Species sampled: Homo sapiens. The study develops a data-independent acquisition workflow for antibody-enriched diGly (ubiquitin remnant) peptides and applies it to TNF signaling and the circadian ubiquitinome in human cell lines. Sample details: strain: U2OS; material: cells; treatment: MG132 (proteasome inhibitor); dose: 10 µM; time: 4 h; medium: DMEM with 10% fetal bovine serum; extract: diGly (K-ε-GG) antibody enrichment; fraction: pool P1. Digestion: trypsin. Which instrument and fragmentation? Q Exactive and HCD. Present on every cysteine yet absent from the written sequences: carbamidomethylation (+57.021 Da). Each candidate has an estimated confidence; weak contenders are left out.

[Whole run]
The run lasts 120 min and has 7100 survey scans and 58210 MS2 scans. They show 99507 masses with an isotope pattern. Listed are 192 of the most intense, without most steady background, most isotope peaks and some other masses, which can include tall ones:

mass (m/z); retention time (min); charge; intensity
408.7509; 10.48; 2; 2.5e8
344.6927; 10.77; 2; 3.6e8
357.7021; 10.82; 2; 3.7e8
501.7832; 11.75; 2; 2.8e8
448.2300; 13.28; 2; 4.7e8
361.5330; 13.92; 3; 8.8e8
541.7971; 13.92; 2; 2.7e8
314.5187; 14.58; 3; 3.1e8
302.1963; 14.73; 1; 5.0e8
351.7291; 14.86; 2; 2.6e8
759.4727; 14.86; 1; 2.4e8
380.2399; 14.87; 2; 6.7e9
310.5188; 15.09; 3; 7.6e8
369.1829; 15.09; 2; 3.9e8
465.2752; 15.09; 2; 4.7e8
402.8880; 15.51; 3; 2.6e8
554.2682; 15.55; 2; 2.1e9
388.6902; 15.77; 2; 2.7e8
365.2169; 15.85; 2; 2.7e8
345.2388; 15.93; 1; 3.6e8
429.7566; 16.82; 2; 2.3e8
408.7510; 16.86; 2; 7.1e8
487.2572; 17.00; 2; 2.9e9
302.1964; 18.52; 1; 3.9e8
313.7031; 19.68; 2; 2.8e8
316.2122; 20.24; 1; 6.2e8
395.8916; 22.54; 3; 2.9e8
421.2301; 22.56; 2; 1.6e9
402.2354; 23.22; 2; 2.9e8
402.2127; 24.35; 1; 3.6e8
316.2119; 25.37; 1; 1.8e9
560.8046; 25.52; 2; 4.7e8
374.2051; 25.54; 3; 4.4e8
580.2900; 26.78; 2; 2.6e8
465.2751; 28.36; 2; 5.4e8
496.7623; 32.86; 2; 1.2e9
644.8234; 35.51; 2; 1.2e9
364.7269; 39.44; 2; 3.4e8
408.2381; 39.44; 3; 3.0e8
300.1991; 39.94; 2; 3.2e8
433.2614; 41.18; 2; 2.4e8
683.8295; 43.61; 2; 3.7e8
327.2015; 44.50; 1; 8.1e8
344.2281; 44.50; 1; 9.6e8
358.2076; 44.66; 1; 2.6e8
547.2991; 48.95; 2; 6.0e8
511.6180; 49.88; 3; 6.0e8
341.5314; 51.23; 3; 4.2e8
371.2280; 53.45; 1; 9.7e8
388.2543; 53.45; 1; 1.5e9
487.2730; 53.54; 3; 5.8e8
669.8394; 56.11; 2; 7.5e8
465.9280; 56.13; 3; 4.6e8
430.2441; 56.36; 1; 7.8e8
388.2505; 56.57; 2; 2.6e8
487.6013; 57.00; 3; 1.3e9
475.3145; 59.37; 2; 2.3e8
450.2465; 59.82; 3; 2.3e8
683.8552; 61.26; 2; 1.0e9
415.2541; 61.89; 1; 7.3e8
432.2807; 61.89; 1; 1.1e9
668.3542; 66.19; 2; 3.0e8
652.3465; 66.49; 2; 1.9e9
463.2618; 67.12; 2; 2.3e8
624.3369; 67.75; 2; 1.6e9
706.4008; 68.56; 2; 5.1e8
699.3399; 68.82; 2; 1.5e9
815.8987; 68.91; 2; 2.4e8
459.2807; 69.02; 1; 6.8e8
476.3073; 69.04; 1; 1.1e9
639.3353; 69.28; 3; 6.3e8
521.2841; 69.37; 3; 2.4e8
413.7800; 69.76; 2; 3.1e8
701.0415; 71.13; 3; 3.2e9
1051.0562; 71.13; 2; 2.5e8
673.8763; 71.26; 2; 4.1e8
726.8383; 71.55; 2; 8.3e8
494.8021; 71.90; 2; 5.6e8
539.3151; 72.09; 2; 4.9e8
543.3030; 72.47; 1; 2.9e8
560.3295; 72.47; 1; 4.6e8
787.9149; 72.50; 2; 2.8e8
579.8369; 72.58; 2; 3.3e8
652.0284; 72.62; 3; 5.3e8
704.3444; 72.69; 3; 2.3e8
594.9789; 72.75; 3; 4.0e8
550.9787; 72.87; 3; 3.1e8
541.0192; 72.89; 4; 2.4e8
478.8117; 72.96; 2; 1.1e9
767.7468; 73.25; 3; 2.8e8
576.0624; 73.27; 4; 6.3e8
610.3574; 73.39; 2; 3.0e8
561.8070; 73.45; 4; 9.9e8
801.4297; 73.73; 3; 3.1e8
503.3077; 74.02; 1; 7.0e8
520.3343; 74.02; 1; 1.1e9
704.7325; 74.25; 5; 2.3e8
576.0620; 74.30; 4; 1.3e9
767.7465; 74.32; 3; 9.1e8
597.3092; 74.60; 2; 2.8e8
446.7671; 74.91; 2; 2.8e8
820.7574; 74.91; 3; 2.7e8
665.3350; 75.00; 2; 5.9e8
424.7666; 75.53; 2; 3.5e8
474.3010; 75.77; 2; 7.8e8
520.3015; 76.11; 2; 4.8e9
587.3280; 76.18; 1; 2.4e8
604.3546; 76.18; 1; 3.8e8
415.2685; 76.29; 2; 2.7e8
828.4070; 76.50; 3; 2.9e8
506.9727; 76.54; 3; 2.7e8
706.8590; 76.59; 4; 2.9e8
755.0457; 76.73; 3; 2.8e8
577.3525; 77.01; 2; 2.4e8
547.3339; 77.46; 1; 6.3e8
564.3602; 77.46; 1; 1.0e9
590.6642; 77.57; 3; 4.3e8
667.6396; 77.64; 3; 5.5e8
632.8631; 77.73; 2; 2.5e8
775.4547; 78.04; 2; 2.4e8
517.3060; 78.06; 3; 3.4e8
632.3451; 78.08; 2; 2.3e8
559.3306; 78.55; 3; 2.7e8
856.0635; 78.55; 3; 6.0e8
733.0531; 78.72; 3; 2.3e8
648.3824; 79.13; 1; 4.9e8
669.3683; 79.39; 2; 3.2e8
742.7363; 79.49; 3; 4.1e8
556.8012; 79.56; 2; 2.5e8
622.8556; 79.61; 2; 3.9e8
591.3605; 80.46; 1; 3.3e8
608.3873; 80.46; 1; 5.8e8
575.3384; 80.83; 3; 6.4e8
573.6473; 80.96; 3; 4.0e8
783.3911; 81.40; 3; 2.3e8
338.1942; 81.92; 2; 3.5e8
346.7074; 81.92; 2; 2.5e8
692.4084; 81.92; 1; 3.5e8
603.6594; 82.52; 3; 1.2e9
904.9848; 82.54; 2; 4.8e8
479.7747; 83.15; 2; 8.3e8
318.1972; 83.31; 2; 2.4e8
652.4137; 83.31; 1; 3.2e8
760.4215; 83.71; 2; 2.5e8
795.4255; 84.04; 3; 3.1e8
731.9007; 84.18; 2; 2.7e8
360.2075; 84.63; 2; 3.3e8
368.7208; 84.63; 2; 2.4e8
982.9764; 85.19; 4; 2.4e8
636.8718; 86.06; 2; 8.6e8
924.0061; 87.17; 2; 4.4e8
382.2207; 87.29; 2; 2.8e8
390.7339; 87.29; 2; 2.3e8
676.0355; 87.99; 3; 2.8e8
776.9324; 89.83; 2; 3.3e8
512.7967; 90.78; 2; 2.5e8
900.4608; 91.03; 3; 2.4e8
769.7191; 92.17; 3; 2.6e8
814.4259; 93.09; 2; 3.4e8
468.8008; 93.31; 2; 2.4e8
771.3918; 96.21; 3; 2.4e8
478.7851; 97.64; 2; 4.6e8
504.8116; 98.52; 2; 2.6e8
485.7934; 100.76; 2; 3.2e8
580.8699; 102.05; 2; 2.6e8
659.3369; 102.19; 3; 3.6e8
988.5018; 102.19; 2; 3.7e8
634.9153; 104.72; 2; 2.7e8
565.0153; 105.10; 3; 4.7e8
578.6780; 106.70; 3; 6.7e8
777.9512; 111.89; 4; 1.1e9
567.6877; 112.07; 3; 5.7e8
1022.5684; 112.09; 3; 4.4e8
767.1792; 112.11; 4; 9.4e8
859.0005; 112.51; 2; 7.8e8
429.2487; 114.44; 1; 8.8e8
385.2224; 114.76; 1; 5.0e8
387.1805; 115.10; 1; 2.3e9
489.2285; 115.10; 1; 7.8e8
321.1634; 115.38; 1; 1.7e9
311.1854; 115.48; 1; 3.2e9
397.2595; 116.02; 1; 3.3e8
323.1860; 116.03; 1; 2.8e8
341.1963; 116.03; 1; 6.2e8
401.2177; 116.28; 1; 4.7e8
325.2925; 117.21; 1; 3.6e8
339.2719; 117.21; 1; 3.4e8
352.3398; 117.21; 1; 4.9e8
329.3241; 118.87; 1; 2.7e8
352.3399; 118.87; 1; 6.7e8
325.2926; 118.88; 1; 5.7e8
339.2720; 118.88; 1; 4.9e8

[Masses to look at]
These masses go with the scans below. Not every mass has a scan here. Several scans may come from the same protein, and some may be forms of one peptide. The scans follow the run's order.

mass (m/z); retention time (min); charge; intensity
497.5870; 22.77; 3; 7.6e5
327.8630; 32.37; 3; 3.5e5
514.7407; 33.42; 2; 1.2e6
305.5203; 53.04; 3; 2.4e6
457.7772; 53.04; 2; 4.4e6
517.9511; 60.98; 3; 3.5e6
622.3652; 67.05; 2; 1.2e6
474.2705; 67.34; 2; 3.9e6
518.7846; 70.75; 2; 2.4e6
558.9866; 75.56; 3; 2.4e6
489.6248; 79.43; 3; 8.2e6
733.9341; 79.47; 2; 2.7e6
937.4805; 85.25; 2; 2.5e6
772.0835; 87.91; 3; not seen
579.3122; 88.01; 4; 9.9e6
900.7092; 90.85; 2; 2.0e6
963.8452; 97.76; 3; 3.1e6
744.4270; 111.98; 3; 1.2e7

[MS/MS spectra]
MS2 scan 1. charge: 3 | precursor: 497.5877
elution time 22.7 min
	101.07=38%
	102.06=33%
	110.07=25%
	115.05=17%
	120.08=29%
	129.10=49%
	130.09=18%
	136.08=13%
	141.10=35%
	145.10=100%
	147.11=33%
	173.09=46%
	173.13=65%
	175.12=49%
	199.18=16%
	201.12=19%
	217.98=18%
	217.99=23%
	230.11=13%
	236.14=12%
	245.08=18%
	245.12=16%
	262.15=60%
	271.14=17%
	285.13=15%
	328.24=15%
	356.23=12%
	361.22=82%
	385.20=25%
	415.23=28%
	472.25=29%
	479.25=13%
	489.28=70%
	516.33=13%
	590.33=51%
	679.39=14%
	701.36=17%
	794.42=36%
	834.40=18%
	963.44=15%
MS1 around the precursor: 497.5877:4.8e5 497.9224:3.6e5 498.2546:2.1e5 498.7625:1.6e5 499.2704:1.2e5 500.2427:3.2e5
Marked peaks: 175.12 -> y1 +R, 262.15 -> y2 +S, 361.22 -> y3 +V, 489.28 -> y4 +Q, 590.33 -> y5 +T, 834.40 -> y7 +DE, 963.44 -> y8 +E, 173.09 -> b2 +TA, 415.23 -> b3 +K[+114.0429], 245.12 -> y2-NH3, 472.25 -> y4-NH3, 236.14 -> y4-H2O 2+, 701.36 -> y6-H2O, 145.10 -> a2, 230.11 -> internal TQ, 245.08 -> internal ED, 328.24 -> internal K[+114.0429]I-CO, 356.23 -> internal K[+114.0429]I, 101.07 -> Imm-Q, 102.06 -> Imm-E
Candidate peptides:
#1 TAK[+114.0429]IEDETQVSR: 99%

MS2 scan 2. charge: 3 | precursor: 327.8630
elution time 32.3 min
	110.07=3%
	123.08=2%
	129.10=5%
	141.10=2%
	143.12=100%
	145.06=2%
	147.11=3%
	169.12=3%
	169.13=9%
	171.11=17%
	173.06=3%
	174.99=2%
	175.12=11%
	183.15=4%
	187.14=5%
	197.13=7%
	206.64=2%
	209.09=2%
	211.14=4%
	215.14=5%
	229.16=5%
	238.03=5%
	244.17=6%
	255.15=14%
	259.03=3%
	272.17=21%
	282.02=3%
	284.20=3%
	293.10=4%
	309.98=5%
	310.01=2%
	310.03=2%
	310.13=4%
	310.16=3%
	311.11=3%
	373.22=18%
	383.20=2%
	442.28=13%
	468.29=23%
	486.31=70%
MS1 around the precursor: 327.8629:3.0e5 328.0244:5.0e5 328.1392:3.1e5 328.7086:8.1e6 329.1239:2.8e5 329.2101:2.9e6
Marked peaks: 147.11 -> y1 +K, 244.17 -> y2 +P, 284.20 -> y5 2+ +PLL, 173.06 -> b2 +DG, 129.10 -> y1-H2O, 145.06 -> a2
Candidate peptides:
#1 DGK[+114.0429]PLLPK: 45%
#2 REPRAVPR via the M+1 peak: 10%
More than one sequence is compatible with the scan.

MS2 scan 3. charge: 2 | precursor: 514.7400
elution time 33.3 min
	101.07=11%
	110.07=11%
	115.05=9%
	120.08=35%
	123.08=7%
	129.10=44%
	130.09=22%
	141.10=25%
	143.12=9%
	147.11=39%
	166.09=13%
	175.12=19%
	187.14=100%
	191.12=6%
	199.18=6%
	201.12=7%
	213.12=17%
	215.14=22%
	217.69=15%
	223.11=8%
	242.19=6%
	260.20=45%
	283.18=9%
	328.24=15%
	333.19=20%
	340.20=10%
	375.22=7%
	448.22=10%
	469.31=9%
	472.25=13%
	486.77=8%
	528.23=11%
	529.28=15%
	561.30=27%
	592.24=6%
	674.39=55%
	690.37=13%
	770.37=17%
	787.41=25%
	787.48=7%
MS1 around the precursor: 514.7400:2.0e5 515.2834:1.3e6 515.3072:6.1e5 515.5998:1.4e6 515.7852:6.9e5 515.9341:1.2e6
Marked peaks: 166.09 -> y1 +F, 223.11 -> y2 +G, 215.14 -> b2 +TL, 448.22 -> y3-NH3, 187.14 -> a2, 592.24 -> internal SM[+15.9949]DK[+114.0429], 120.08 -> Imm-F
Candidate peptides:
#1 TLSM[+15.9949]DK[+114.0429]GF: 90%

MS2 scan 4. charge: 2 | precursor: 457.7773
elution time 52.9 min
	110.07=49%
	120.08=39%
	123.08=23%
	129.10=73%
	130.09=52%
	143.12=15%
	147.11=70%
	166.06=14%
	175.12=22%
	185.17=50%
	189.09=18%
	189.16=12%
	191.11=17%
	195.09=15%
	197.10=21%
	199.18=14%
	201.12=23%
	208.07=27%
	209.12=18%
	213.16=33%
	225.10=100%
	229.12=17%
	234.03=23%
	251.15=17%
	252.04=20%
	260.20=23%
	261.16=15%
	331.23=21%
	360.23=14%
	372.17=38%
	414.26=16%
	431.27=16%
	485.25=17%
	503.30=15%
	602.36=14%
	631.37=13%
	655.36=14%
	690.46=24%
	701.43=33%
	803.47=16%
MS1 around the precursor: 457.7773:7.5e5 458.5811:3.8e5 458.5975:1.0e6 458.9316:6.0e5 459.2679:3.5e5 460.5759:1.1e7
Marked peaks: 147.11 -> y1 +K, 260.20 -> y2 +L, 331.23 -> y3 +A, 690.46 -> y6 +FIV, 414.26 -> y7 2+ +H, 225.10 -> b2 +SH, 372.17 -> b3 +F, 485.25 -> b4 +I, 655.36 -> b6 +VA, 129.10 -> y1-H2O, 130.09 -> y1-NH3, 197.10 -> a2, 185.17 -> internal IV-CO, 213.16 -> internal IV, 261.16 -> internal FI, 360.23 -> internal FIV, 431.27 -> internal FIVA, 110.07 -> Imm-H, 120.08 -> Imm-F
Candidate peptides:
#1 SHFIVALK: 99%

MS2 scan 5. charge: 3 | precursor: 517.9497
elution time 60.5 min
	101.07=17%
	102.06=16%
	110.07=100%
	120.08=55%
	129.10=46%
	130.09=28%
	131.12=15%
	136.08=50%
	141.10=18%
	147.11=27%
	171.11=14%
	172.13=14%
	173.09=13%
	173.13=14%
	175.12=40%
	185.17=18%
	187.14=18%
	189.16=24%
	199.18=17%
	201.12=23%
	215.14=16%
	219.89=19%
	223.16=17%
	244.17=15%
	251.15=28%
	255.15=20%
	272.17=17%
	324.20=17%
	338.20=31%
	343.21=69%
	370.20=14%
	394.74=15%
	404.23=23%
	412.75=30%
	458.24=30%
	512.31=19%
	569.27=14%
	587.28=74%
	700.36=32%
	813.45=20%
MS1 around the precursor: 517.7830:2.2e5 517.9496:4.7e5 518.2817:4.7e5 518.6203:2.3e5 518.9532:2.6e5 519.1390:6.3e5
Marked peaks: 175.12 -> y1 +R, 272.17 -> y2 +P, 343.21 -> y3 +A, 458.24 -> y4 +D, 587.28 -> y5 +E, 700.36 -> y6 +L, 813.45 -> y7 +L, 251.15 -> b2 +HL, 370.20 -> b5 2+ +K[+114.0429]VM[+15.9949], 255.15 -> y2-NH3, 569.27 -> y5-H2O, 223.16 -> a2, 102.06 -> Imm-E, 110.07 -> Imm-H
Candidate peptides:
#1 HLK[+114.0429]VM[+15.9949]LLEDAPR: 99%

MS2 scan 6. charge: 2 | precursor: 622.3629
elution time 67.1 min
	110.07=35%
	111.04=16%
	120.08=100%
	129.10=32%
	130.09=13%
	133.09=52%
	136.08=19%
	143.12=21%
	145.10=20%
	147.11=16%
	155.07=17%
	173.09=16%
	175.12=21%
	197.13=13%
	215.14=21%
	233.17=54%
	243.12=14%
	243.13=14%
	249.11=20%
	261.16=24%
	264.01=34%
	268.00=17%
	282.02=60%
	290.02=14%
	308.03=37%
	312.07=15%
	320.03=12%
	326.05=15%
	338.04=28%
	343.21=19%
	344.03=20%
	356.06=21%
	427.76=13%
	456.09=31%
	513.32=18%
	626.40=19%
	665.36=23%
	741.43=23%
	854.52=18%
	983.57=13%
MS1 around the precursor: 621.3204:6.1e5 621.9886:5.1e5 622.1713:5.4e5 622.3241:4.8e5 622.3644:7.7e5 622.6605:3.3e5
Marked peaks: 175.12 -> y1 +R, 343.21 -> y3 +PA, 513.32 -> y5 +GL, 626.40 -> y6 +L, 741.43 -> y7 +D, 983.57 -> y8 +K[+114.0429], 261.16 -> b2 +LF, 233.17 -> a2, 120.08 -> Imm-F
Candidate peptides:
#1 LFK[+114.0429]DLGLPAR: 99%

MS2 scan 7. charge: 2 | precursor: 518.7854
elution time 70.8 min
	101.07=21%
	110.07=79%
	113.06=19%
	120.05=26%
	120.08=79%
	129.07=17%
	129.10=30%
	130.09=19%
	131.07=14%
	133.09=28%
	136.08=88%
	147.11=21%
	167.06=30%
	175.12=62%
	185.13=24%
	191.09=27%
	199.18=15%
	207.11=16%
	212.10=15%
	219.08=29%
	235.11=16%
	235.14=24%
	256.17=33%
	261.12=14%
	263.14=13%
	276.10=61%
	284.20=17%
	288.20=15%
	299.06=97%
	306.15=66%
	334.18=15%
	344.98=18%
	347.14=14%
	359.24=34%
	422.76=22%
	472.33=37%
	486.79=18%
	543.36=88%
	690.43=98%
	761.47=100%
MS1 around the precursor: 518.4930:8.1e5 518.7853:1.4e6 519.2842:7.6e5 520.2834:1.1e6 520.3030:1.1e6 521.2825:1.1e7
Marked peaks: 175.12 -> y1 +R, 288.20 -> y2 +I, 359.24 -> y3 +A, 472.33 -> y4 +L, 543.36 -> y5 +A, 690.43 -> y6 +F, 761.47 -> y7 +A, 129.07 -> b2 +GA, 276.10 -> b3 +M[+15.9949], 347.14 -> b4 +A, 212.10 -> b3-CH4SO, 101.07 -> a2, 486.79 -> prec-CH4SO 2+, 185.13 -> internal AL, 191.09 -> internal AM[+15.9949]-CO, 219.08 -> internal AM[+15.9949], 256.17 -> internal ALA, 120.08 -> Imm-F
Candidate peptides:
#1 GAM[+15.9949]AFALAIR: 99%

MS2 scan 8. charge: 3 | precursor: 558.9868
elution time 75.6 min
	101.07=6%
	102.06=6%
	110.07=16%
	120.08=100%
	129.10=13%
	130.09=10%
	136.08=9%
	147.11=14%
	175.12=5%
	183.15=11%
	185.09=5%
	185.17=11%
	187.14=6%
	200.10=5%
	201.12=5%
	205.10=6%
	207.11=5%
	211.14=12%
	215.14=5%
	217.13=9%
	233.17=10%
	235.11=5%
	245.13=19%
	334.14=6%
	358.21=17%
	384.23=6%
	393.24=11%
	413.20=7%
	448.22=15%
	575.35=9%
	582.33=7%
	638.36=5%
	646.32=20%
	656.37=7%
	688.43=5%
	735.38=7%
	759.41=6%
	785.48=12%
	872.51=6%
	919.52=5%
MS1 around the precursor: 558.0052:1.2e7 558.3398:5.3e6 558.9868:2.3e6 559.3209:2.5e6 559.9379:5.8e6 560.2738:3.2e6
Marked peaks: 147.11 -> y1 +K, 187.14 -> y3 2+ +IL, 688.43 -> y6 +SID, 785.48 -> y7 +P, 393.24 -> y7 2+, 872.51 -> y8 +S, 656.37 -> b5, 129.10 -> y1-H2O, 130.09 -> y1-NH3, 638.36 -> b5-H2O, 413.20 -> internal PSID, 448.22 -> internal AQTF, 101.07 -> Imm-Q, 120.08 -> Imm-F
Candidate peptides:
#1 K[+114.0429]LAQTFSPSIDILK: 90%

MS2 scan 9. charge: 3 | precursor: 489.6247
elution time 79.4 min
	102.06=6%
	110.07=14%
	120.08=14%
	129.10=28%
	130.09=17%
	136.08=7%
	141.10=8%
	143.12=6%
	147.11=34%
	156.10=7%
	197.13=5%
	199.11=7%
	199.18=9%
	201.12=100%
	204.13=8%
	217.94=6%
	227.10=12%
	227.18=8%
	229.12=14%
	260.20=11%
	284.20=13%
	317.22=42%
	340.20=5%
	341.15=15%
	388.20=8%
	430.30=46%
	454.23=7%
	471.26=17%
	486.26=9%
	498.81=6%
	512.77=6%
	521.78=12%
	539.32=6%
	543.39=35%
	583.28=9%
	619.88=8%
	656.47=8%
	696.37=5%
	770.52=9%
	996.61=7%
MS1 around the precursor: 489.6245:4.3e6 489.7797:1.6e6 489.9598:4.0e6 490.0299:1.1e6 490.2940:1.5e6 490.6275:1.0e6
Marked peaks: 147.11 -> y1 +K, 260.20 -> y2 +L, 317.22 -> y3 +G, 430.30 -> y4 +L, 543.39 -> y5 +L, 656.47 -> y6 +L, 770.52 -> y7 +N, 996.61 -> y9 +PE, 498.81 -> y9 2+, 619.88 -> y10 2+ +K[+114.0429], 229.12 -> b2 +DI, 471.26 -> b3 +K[+114.0429], 129.10 -> y1-H2O, 130.09 -> y1-NH3, 454.23 -> b3-NH3, 201.12 -> a2, 199.11 -> internal PE-CO, 199.18 -> internal LL-CO, 227.10 -> internal PE, 227.18 -> internal LL, 284.20 -> internal LLG, 340.20 -> internal K[+114.0429]P, 341.15 -> internal PEN, 583.28 -> internal K[+114.0429]PEN, 102.06 -> Imm-E
Candidate peptides:
#1 DIK[+114.0429]PENLLLGLK: 99%

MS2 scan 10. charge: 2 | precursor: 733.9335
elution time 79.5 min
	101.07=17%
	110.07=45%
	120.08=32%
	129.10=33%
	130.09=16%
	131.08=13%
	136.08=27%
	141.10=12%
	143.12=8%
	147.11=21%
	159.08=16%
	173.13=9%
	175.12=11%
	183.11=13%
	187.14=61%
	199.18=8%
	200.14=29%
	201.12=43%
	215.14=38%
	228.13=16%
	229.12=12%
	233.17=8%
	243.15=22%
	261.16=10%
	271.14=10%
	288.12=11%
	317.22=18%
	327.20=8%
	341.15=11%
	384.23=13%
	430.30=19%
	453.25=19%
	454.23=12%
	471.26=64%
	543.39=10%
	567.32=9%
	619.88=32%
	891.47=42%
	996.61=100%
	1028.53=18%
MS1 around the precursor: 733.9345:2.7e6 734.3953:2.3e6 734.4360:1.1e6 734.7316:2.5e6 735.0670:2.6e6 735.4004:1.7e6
The same neutral mass as scan 9, at another charge and at about the same time. Shared peaks include scan 9's b2, b3, y1, y3, y4, y5, y9 and y10 2+.
Marked peaks: 147.11 -> y1 +K, 317.22 -> y3 +GL, 430.30 -> y4 +L, 543.39 -> y5 +L, 996.61 -> y9, 619.88 -> y10 2+ +K[+114.0429], 229.12 -> b2 +DI, 471.26 -> b3 +K[+114.0429], 129.10 -> y1-H2O, 130.09 -> y1-NH3, 453.25 -> b3-H2O, 454.23 -> b3-NH3, 567.32 -> b9-NH3 2+, 201.12 -> a2, 200.14 -> internal NL-CO, 228.13 -> internal NL, 341.15 -> internal PEN
Candidate peptides:
#1 DIK[+114.0429]PENLLLGLK: 99%

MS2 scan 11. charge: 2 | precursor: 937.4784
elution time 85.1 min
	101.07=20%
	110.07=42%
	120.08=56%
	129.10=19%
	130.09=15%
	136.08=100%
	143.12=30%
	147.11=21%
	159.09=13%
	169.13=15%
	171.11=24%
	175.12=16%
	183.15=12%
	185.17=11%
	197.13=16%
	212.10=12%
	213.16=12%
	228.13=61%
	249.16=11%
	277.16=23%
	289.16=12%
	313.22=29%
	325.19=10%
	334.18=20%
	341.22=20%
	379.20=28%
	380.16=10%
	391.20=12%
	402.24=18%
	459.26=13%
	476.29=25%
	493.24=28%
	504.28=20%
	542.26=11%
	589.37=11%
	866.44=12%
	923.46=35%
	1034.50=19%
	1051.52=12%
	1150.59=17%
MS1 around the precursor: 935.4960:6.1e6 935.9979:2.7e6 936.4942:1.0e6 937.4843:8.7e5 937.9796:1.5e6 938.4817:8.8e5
Marked peaks: nothing assigned
Candidate peptides: not identified

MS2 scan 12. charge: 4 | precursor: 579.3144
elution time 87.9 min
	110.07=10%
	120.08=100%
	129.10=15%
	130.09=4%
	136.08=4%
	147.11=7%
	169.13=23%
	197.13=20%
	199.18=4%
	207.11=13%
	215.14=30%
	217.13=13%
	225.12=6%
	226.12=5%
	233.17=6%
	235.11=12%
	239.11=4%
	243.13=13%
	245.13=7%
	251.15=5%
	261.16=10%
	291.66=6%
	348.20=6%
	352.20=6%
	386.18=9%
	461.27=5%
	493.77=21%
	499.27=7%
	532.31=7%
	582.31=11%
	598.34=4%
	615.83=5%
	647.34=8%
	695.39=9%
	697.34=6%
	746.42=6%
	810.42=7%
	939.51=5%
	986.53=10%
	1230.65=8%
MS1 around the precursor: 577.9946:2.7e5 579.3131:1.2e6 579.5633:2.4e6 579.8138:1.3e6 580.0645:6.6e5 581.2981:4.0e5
Marked peaks: 147.11 -> y1 +K, 261.16 -> y2 +N, 461.27 -> y4 +SL, 532.31 -> y5 +A, 647.34 -> y6 +D, 986.53 -> y8 +PK[+114.0429], 493.77 -> y8 2+, 1230.65 -> y10 +PF, 615.83 -> y10 2+, 243.13 -> b2 +EL, 129.10 -> y1-H2O, 130.09 -> y1-NH3, 225.12 -> b2-H2O, 215.14 -> a2, 169.13 -> internal PV-CO, 197.13 -> internal PV, 217.13 -> internal FP-CO, 239.11 -> internal TH, 245.13 -> internal FP, 251.15 -> internal HL, 352.20 -> internal THL, 386.18 -> internal FTH, 499.27 -> internal FTHL, 582.31 -> internal PVFTH, 695.39 -> internal PVFTHL, 110.07 -> Imm-H, 120.08 -> Imm-F
Candidate peptides:
#1 ELFPVFTHLPFPK[+114.0429]DASLNK: 90%

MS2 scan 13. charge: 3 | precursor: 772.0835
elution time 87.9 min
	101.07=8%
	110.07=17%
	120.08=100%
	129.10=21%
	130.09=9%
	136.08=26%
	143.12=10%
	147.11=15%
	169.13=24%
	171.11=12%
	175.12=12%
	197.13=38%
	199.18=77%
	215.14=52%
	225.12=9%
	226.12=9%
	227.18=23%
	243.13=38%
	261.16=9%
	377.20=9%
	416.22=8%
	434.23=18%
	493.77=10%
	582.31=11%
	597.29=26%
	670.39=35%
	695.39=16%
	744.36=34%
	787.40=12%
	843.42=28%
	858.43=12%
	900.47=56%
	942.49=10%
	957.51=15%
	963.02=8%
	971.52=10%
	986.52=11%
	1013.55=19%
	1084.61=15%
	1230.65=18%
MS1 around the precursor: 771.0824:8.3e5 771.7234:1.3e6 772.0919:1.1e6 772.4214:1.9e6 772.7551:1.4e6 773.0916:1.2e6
The same neutral mass as scan 12, in a different charge state and at about the same time. Shared peaks include scan 12's b2, y1, y2, y8, y8 2+ and y10.
Marked peaks: 147.11 -> y1 +K, 261.16 -> y2 +N, 986.52 -> y8, 493.77 -> y8 2+, 1230.65 -> y10 +PF, 963.02 -> y16 2+, 243.13 -> b2 +EL, 971.52 -> b8, 129.10 -> y1-H2O, 130.09 -> y1-NH3, 225.12 -> b2-H2O, 215.14 -> a2, 582.31 -> internal PVFTH, 695.39 -> internal PVFTHL, 110.07 -> Imm-H, 120.08 -> Imm-F
Candidate peptides:
#1 ELFPVFTHLPFPK[+114.0429]DASLNK: 90%

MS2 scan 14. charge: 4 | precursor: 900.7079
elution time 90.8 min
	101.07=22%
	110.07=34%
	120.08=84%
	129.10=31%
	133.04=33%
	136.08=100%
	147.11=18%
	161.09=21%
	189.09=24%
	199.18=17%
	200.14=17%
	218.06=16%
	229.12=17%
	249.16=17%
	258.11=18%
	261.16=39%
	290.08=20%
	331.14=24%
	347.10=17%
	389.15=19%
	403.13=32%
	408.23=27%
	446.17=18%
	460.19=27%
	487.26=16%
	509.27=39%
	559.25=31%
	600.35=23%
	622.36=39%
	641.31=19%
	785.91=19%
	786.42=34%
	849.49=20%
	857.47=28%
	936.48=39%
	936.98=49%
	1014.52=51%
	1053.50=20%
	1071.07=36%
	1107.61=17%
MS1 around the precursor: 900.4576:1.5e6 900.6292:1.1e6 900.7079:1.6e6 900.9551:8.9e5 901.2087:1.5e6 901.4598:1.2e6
Marked peaks: 147.11 -> y1 +K, 261.16 -> y2 +N, 408.23 -> y3 +F, 509.27 -> y4 +T, 622.36 -> y5 +L, 849.49 -> y7 +NI, 189.09 -> b2 +ST, 1053.50 -> b10, 641.31 -> b12 2+ +VE, 129.10 -> y1-H2O, 258.11 -> b3-H2O, 161.09 -> a2, 229.12 -> internal VE, 101.07 -> Imm-Q, 110.07 -> Imm-H, 120.08 -> Imm-F, 136.08 -> Imm-Y
Candidate peptides:
#1 STSLNDHLGQVEYIFSDK[+114.0429]TGTLTQNILTFNK via the M+1 peak: 90%

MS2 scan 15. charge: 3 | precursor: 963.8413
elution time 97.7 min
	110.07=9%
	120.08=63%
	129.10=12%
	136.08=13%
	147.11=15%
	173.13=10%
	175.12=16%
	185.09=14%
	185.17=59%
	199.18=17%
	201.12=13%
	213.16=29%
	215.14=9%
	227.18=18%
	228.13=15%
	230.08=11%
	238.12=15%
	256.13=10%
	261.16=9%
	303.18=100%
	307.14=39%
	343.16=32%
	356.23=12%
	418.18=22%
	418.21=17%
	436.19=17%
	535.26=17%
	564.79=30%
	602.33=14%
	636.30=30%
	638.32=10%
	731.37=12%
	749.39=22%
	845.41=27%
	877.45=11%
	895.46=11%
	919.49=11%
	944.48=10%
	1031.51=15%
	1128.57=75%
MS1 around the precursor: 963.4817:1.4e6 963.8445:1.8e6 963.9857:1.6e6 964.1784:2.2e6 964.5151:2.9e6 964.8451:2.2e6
Marked peaks: 175.12 -> y1 +R, 303.18 -> y2 +Q, 418.21 -> y3 +D, 602.33 -> y5 +AI, 731.37 -> y6 +E, 845.41 -> y7 +N, 944.48 -> y8 +V, 1031.51 -> y9 +S, 1128.57 -> y10 +P, 564.79 -> y10 2+, 638.32 -> y11 2+ +F, 213.16 -> b2 +LV, 185.17 -> a2, 185.09 -> internal PS, 199.18 -> internal LI-CO, 227.18 -> internal LI, 261.16 -> internal FL, 343.16 -> internal VNE, 356.23 -> internal LK[+114.0429], 120.08 -> Imm-F
Candidate peptides:
#1 LVSDLK[+114.0429]QFLILN[+0.9840]DFPSVNEAIDQR: 50%
#2 LVSDLK[+114.0429]QFLILNDFPSVNEAIDQR via the M+1 peak: 20%
#3 LVSDLK[+114.0429]Q[+0.9840]FLILNDFPSVNEAIDQR: 15%
Either deamidation, or the instrument picked a heavier isotope.

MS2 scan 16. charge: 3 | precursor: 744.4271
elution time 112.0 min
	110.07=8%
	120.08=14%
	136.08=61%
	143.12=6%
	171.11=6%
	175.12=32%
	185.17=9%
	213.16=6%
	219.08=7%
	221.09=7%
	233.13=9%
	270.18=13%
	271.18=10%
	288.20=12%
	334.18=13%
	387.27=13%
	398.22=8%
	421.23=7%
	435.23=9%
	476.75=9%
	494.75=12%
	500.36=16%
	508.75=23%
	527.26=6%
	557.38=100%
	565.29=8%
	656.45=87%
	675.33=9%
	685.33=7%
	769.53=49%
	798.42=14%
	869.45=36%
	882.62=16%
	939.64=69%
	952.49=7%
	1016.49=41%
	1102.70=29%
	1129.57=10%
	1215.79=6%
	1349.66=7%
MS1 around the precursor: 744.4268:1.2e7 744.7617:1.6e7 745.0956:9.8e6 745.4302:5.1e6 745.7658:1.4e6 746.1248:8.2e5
Marked peaks: 175.12 -> y1 +R, 288.20 -> y2 +L, 387.27 -> y3 +V, 500.36 -> y4 +L, 557.38 -> y5 +G, 656.45 -> y6 +V, 769.53 -> y7 +L, 882.62 -> y8 +L, 939.64 -> y9 +G, 1102.70 -> y10 +Y, 1215.79 -> y11 +I, 398.22 -> b3 +FLH, 527.26 -> b4 +E, 685.33 -> b6 +TG, 798.42 -> b7 +L, 869.45 -> b8 +A, 435.23 -> b8 2+, 1016.49 -> b9 +M[+15.9949], 508.75 -> b9 2+, 1129.57 -> b10 +I, 565.29 -> b10 2+, 1349.66 -> b12 +YG, 675.33 -> b12 2+, 271.18 -> y2-NH3, 952.49 -> b9-CH4SO, 143.12 -> internal GL-CO, 171.11 -> internal GL, 185.17 -> internal LV-CO, 213.16 -> internal LV, 219.08 -> internal AM[+15.9949], 221.09 -> internal YG, 270.18 -> internal LVG, 334.18 -> internal IYG, 110.07 -> Imm-H, 120.08 -> Imm-F, 136.08 -> Imm-Y
Candidate peptides:
#1 FLHETGLAM[+15.9949]IYGLLVGLVLR: 75%
#2 FLHETGLAM[+15.9949]IYGLIVGVILR: 25%
More than one sequence is compatible with the scan.

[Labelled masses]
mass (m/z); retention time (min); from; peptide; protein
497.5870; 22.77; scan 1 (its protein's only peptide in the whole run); TAK[+114.0429]IEDETQVSR; MED22 (rests on one peptide)
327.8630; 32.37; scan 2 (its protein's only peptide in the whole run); DGK[+114.0429]PLLPK (only a guess); CAST, if the peptide is right (rests on one peptide)
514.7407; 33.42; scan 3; TLSM[+15.9949]DK[+114.0429]GF; PFKL
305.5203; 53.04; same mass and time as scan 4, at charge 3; SHFIVALK; AURKB (or a close relative)
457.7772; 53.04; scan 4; SHFIVALK; AURKB (or a close relative)
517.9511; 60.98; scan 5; HLK[+114.0429]VM[+15.9949]LLEDAPR; C6orf89
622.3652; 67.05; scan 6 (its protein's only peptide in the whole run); LFK[+114.0429]DLGLPAR; DIP2A (rests on one peptide)
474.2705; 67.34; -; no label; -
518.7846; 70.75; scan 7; GAM[+15.9949]AFALAIR; SLC9A6 (or a close relative)
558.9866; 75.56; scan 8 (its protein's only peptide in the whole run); K[+114.0429]LAQTFSPSIDILK; THNSL1 (rests on one peptide)
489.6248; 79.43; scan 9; DIK[+114.0429]PENLLLGLK; AURKB
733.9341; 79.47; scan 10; DIK[+114.0429]PENLLLGLK; AURKB
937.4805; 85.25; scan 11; no label; -
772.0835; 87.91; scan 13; ELFPVFTHLPFPK[+114.0429]DASLNK; C6orf89
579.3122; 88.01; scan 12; ELFPVFTHLPFPK[+114.0429]DASLNK; C6orf89
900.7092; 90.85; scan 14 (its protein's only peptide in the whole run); STSLNDHLGQVEYIFSDK[+114.0429]TGTLTQNILTFNK via the M+1 peak; ATP8B3 (rests on one peptide)
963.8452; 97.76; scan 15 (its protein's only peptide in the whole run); LVSDLK[+114.0429]QFLILN[+0.9840]DFPSVNEAIDQR (uncertain); MED22 (rests on one peptide)
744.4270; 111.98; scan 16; FLHETGLAM[+15.9949]IYGLLVGLVLR (uncertain); SLC9A6, if the peptide is right

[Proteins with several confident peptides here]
- Scans 1 and 15: 2 peptides of Mediator of RNA polymerase II transcription subunit 22 (MED22, Q15528). These scans cover residues 39-50 and 78-101 of its 200 residues.
- Scans 4, 9 and 10: 2 peptides of Aurora kinase B (AURKB, Q96GD4). These scans cover residues 99-106 and 200-211 of its 344 residues. 1 of the peptides could also come from a close relative.
- Scans 5, 12 and 13: 2 peptides of Bombesin receptor-activated protein C6orf89 (C6orf89, Q6UWU4). These scans cover residues 163-174 and 244-262 of its 347 residues.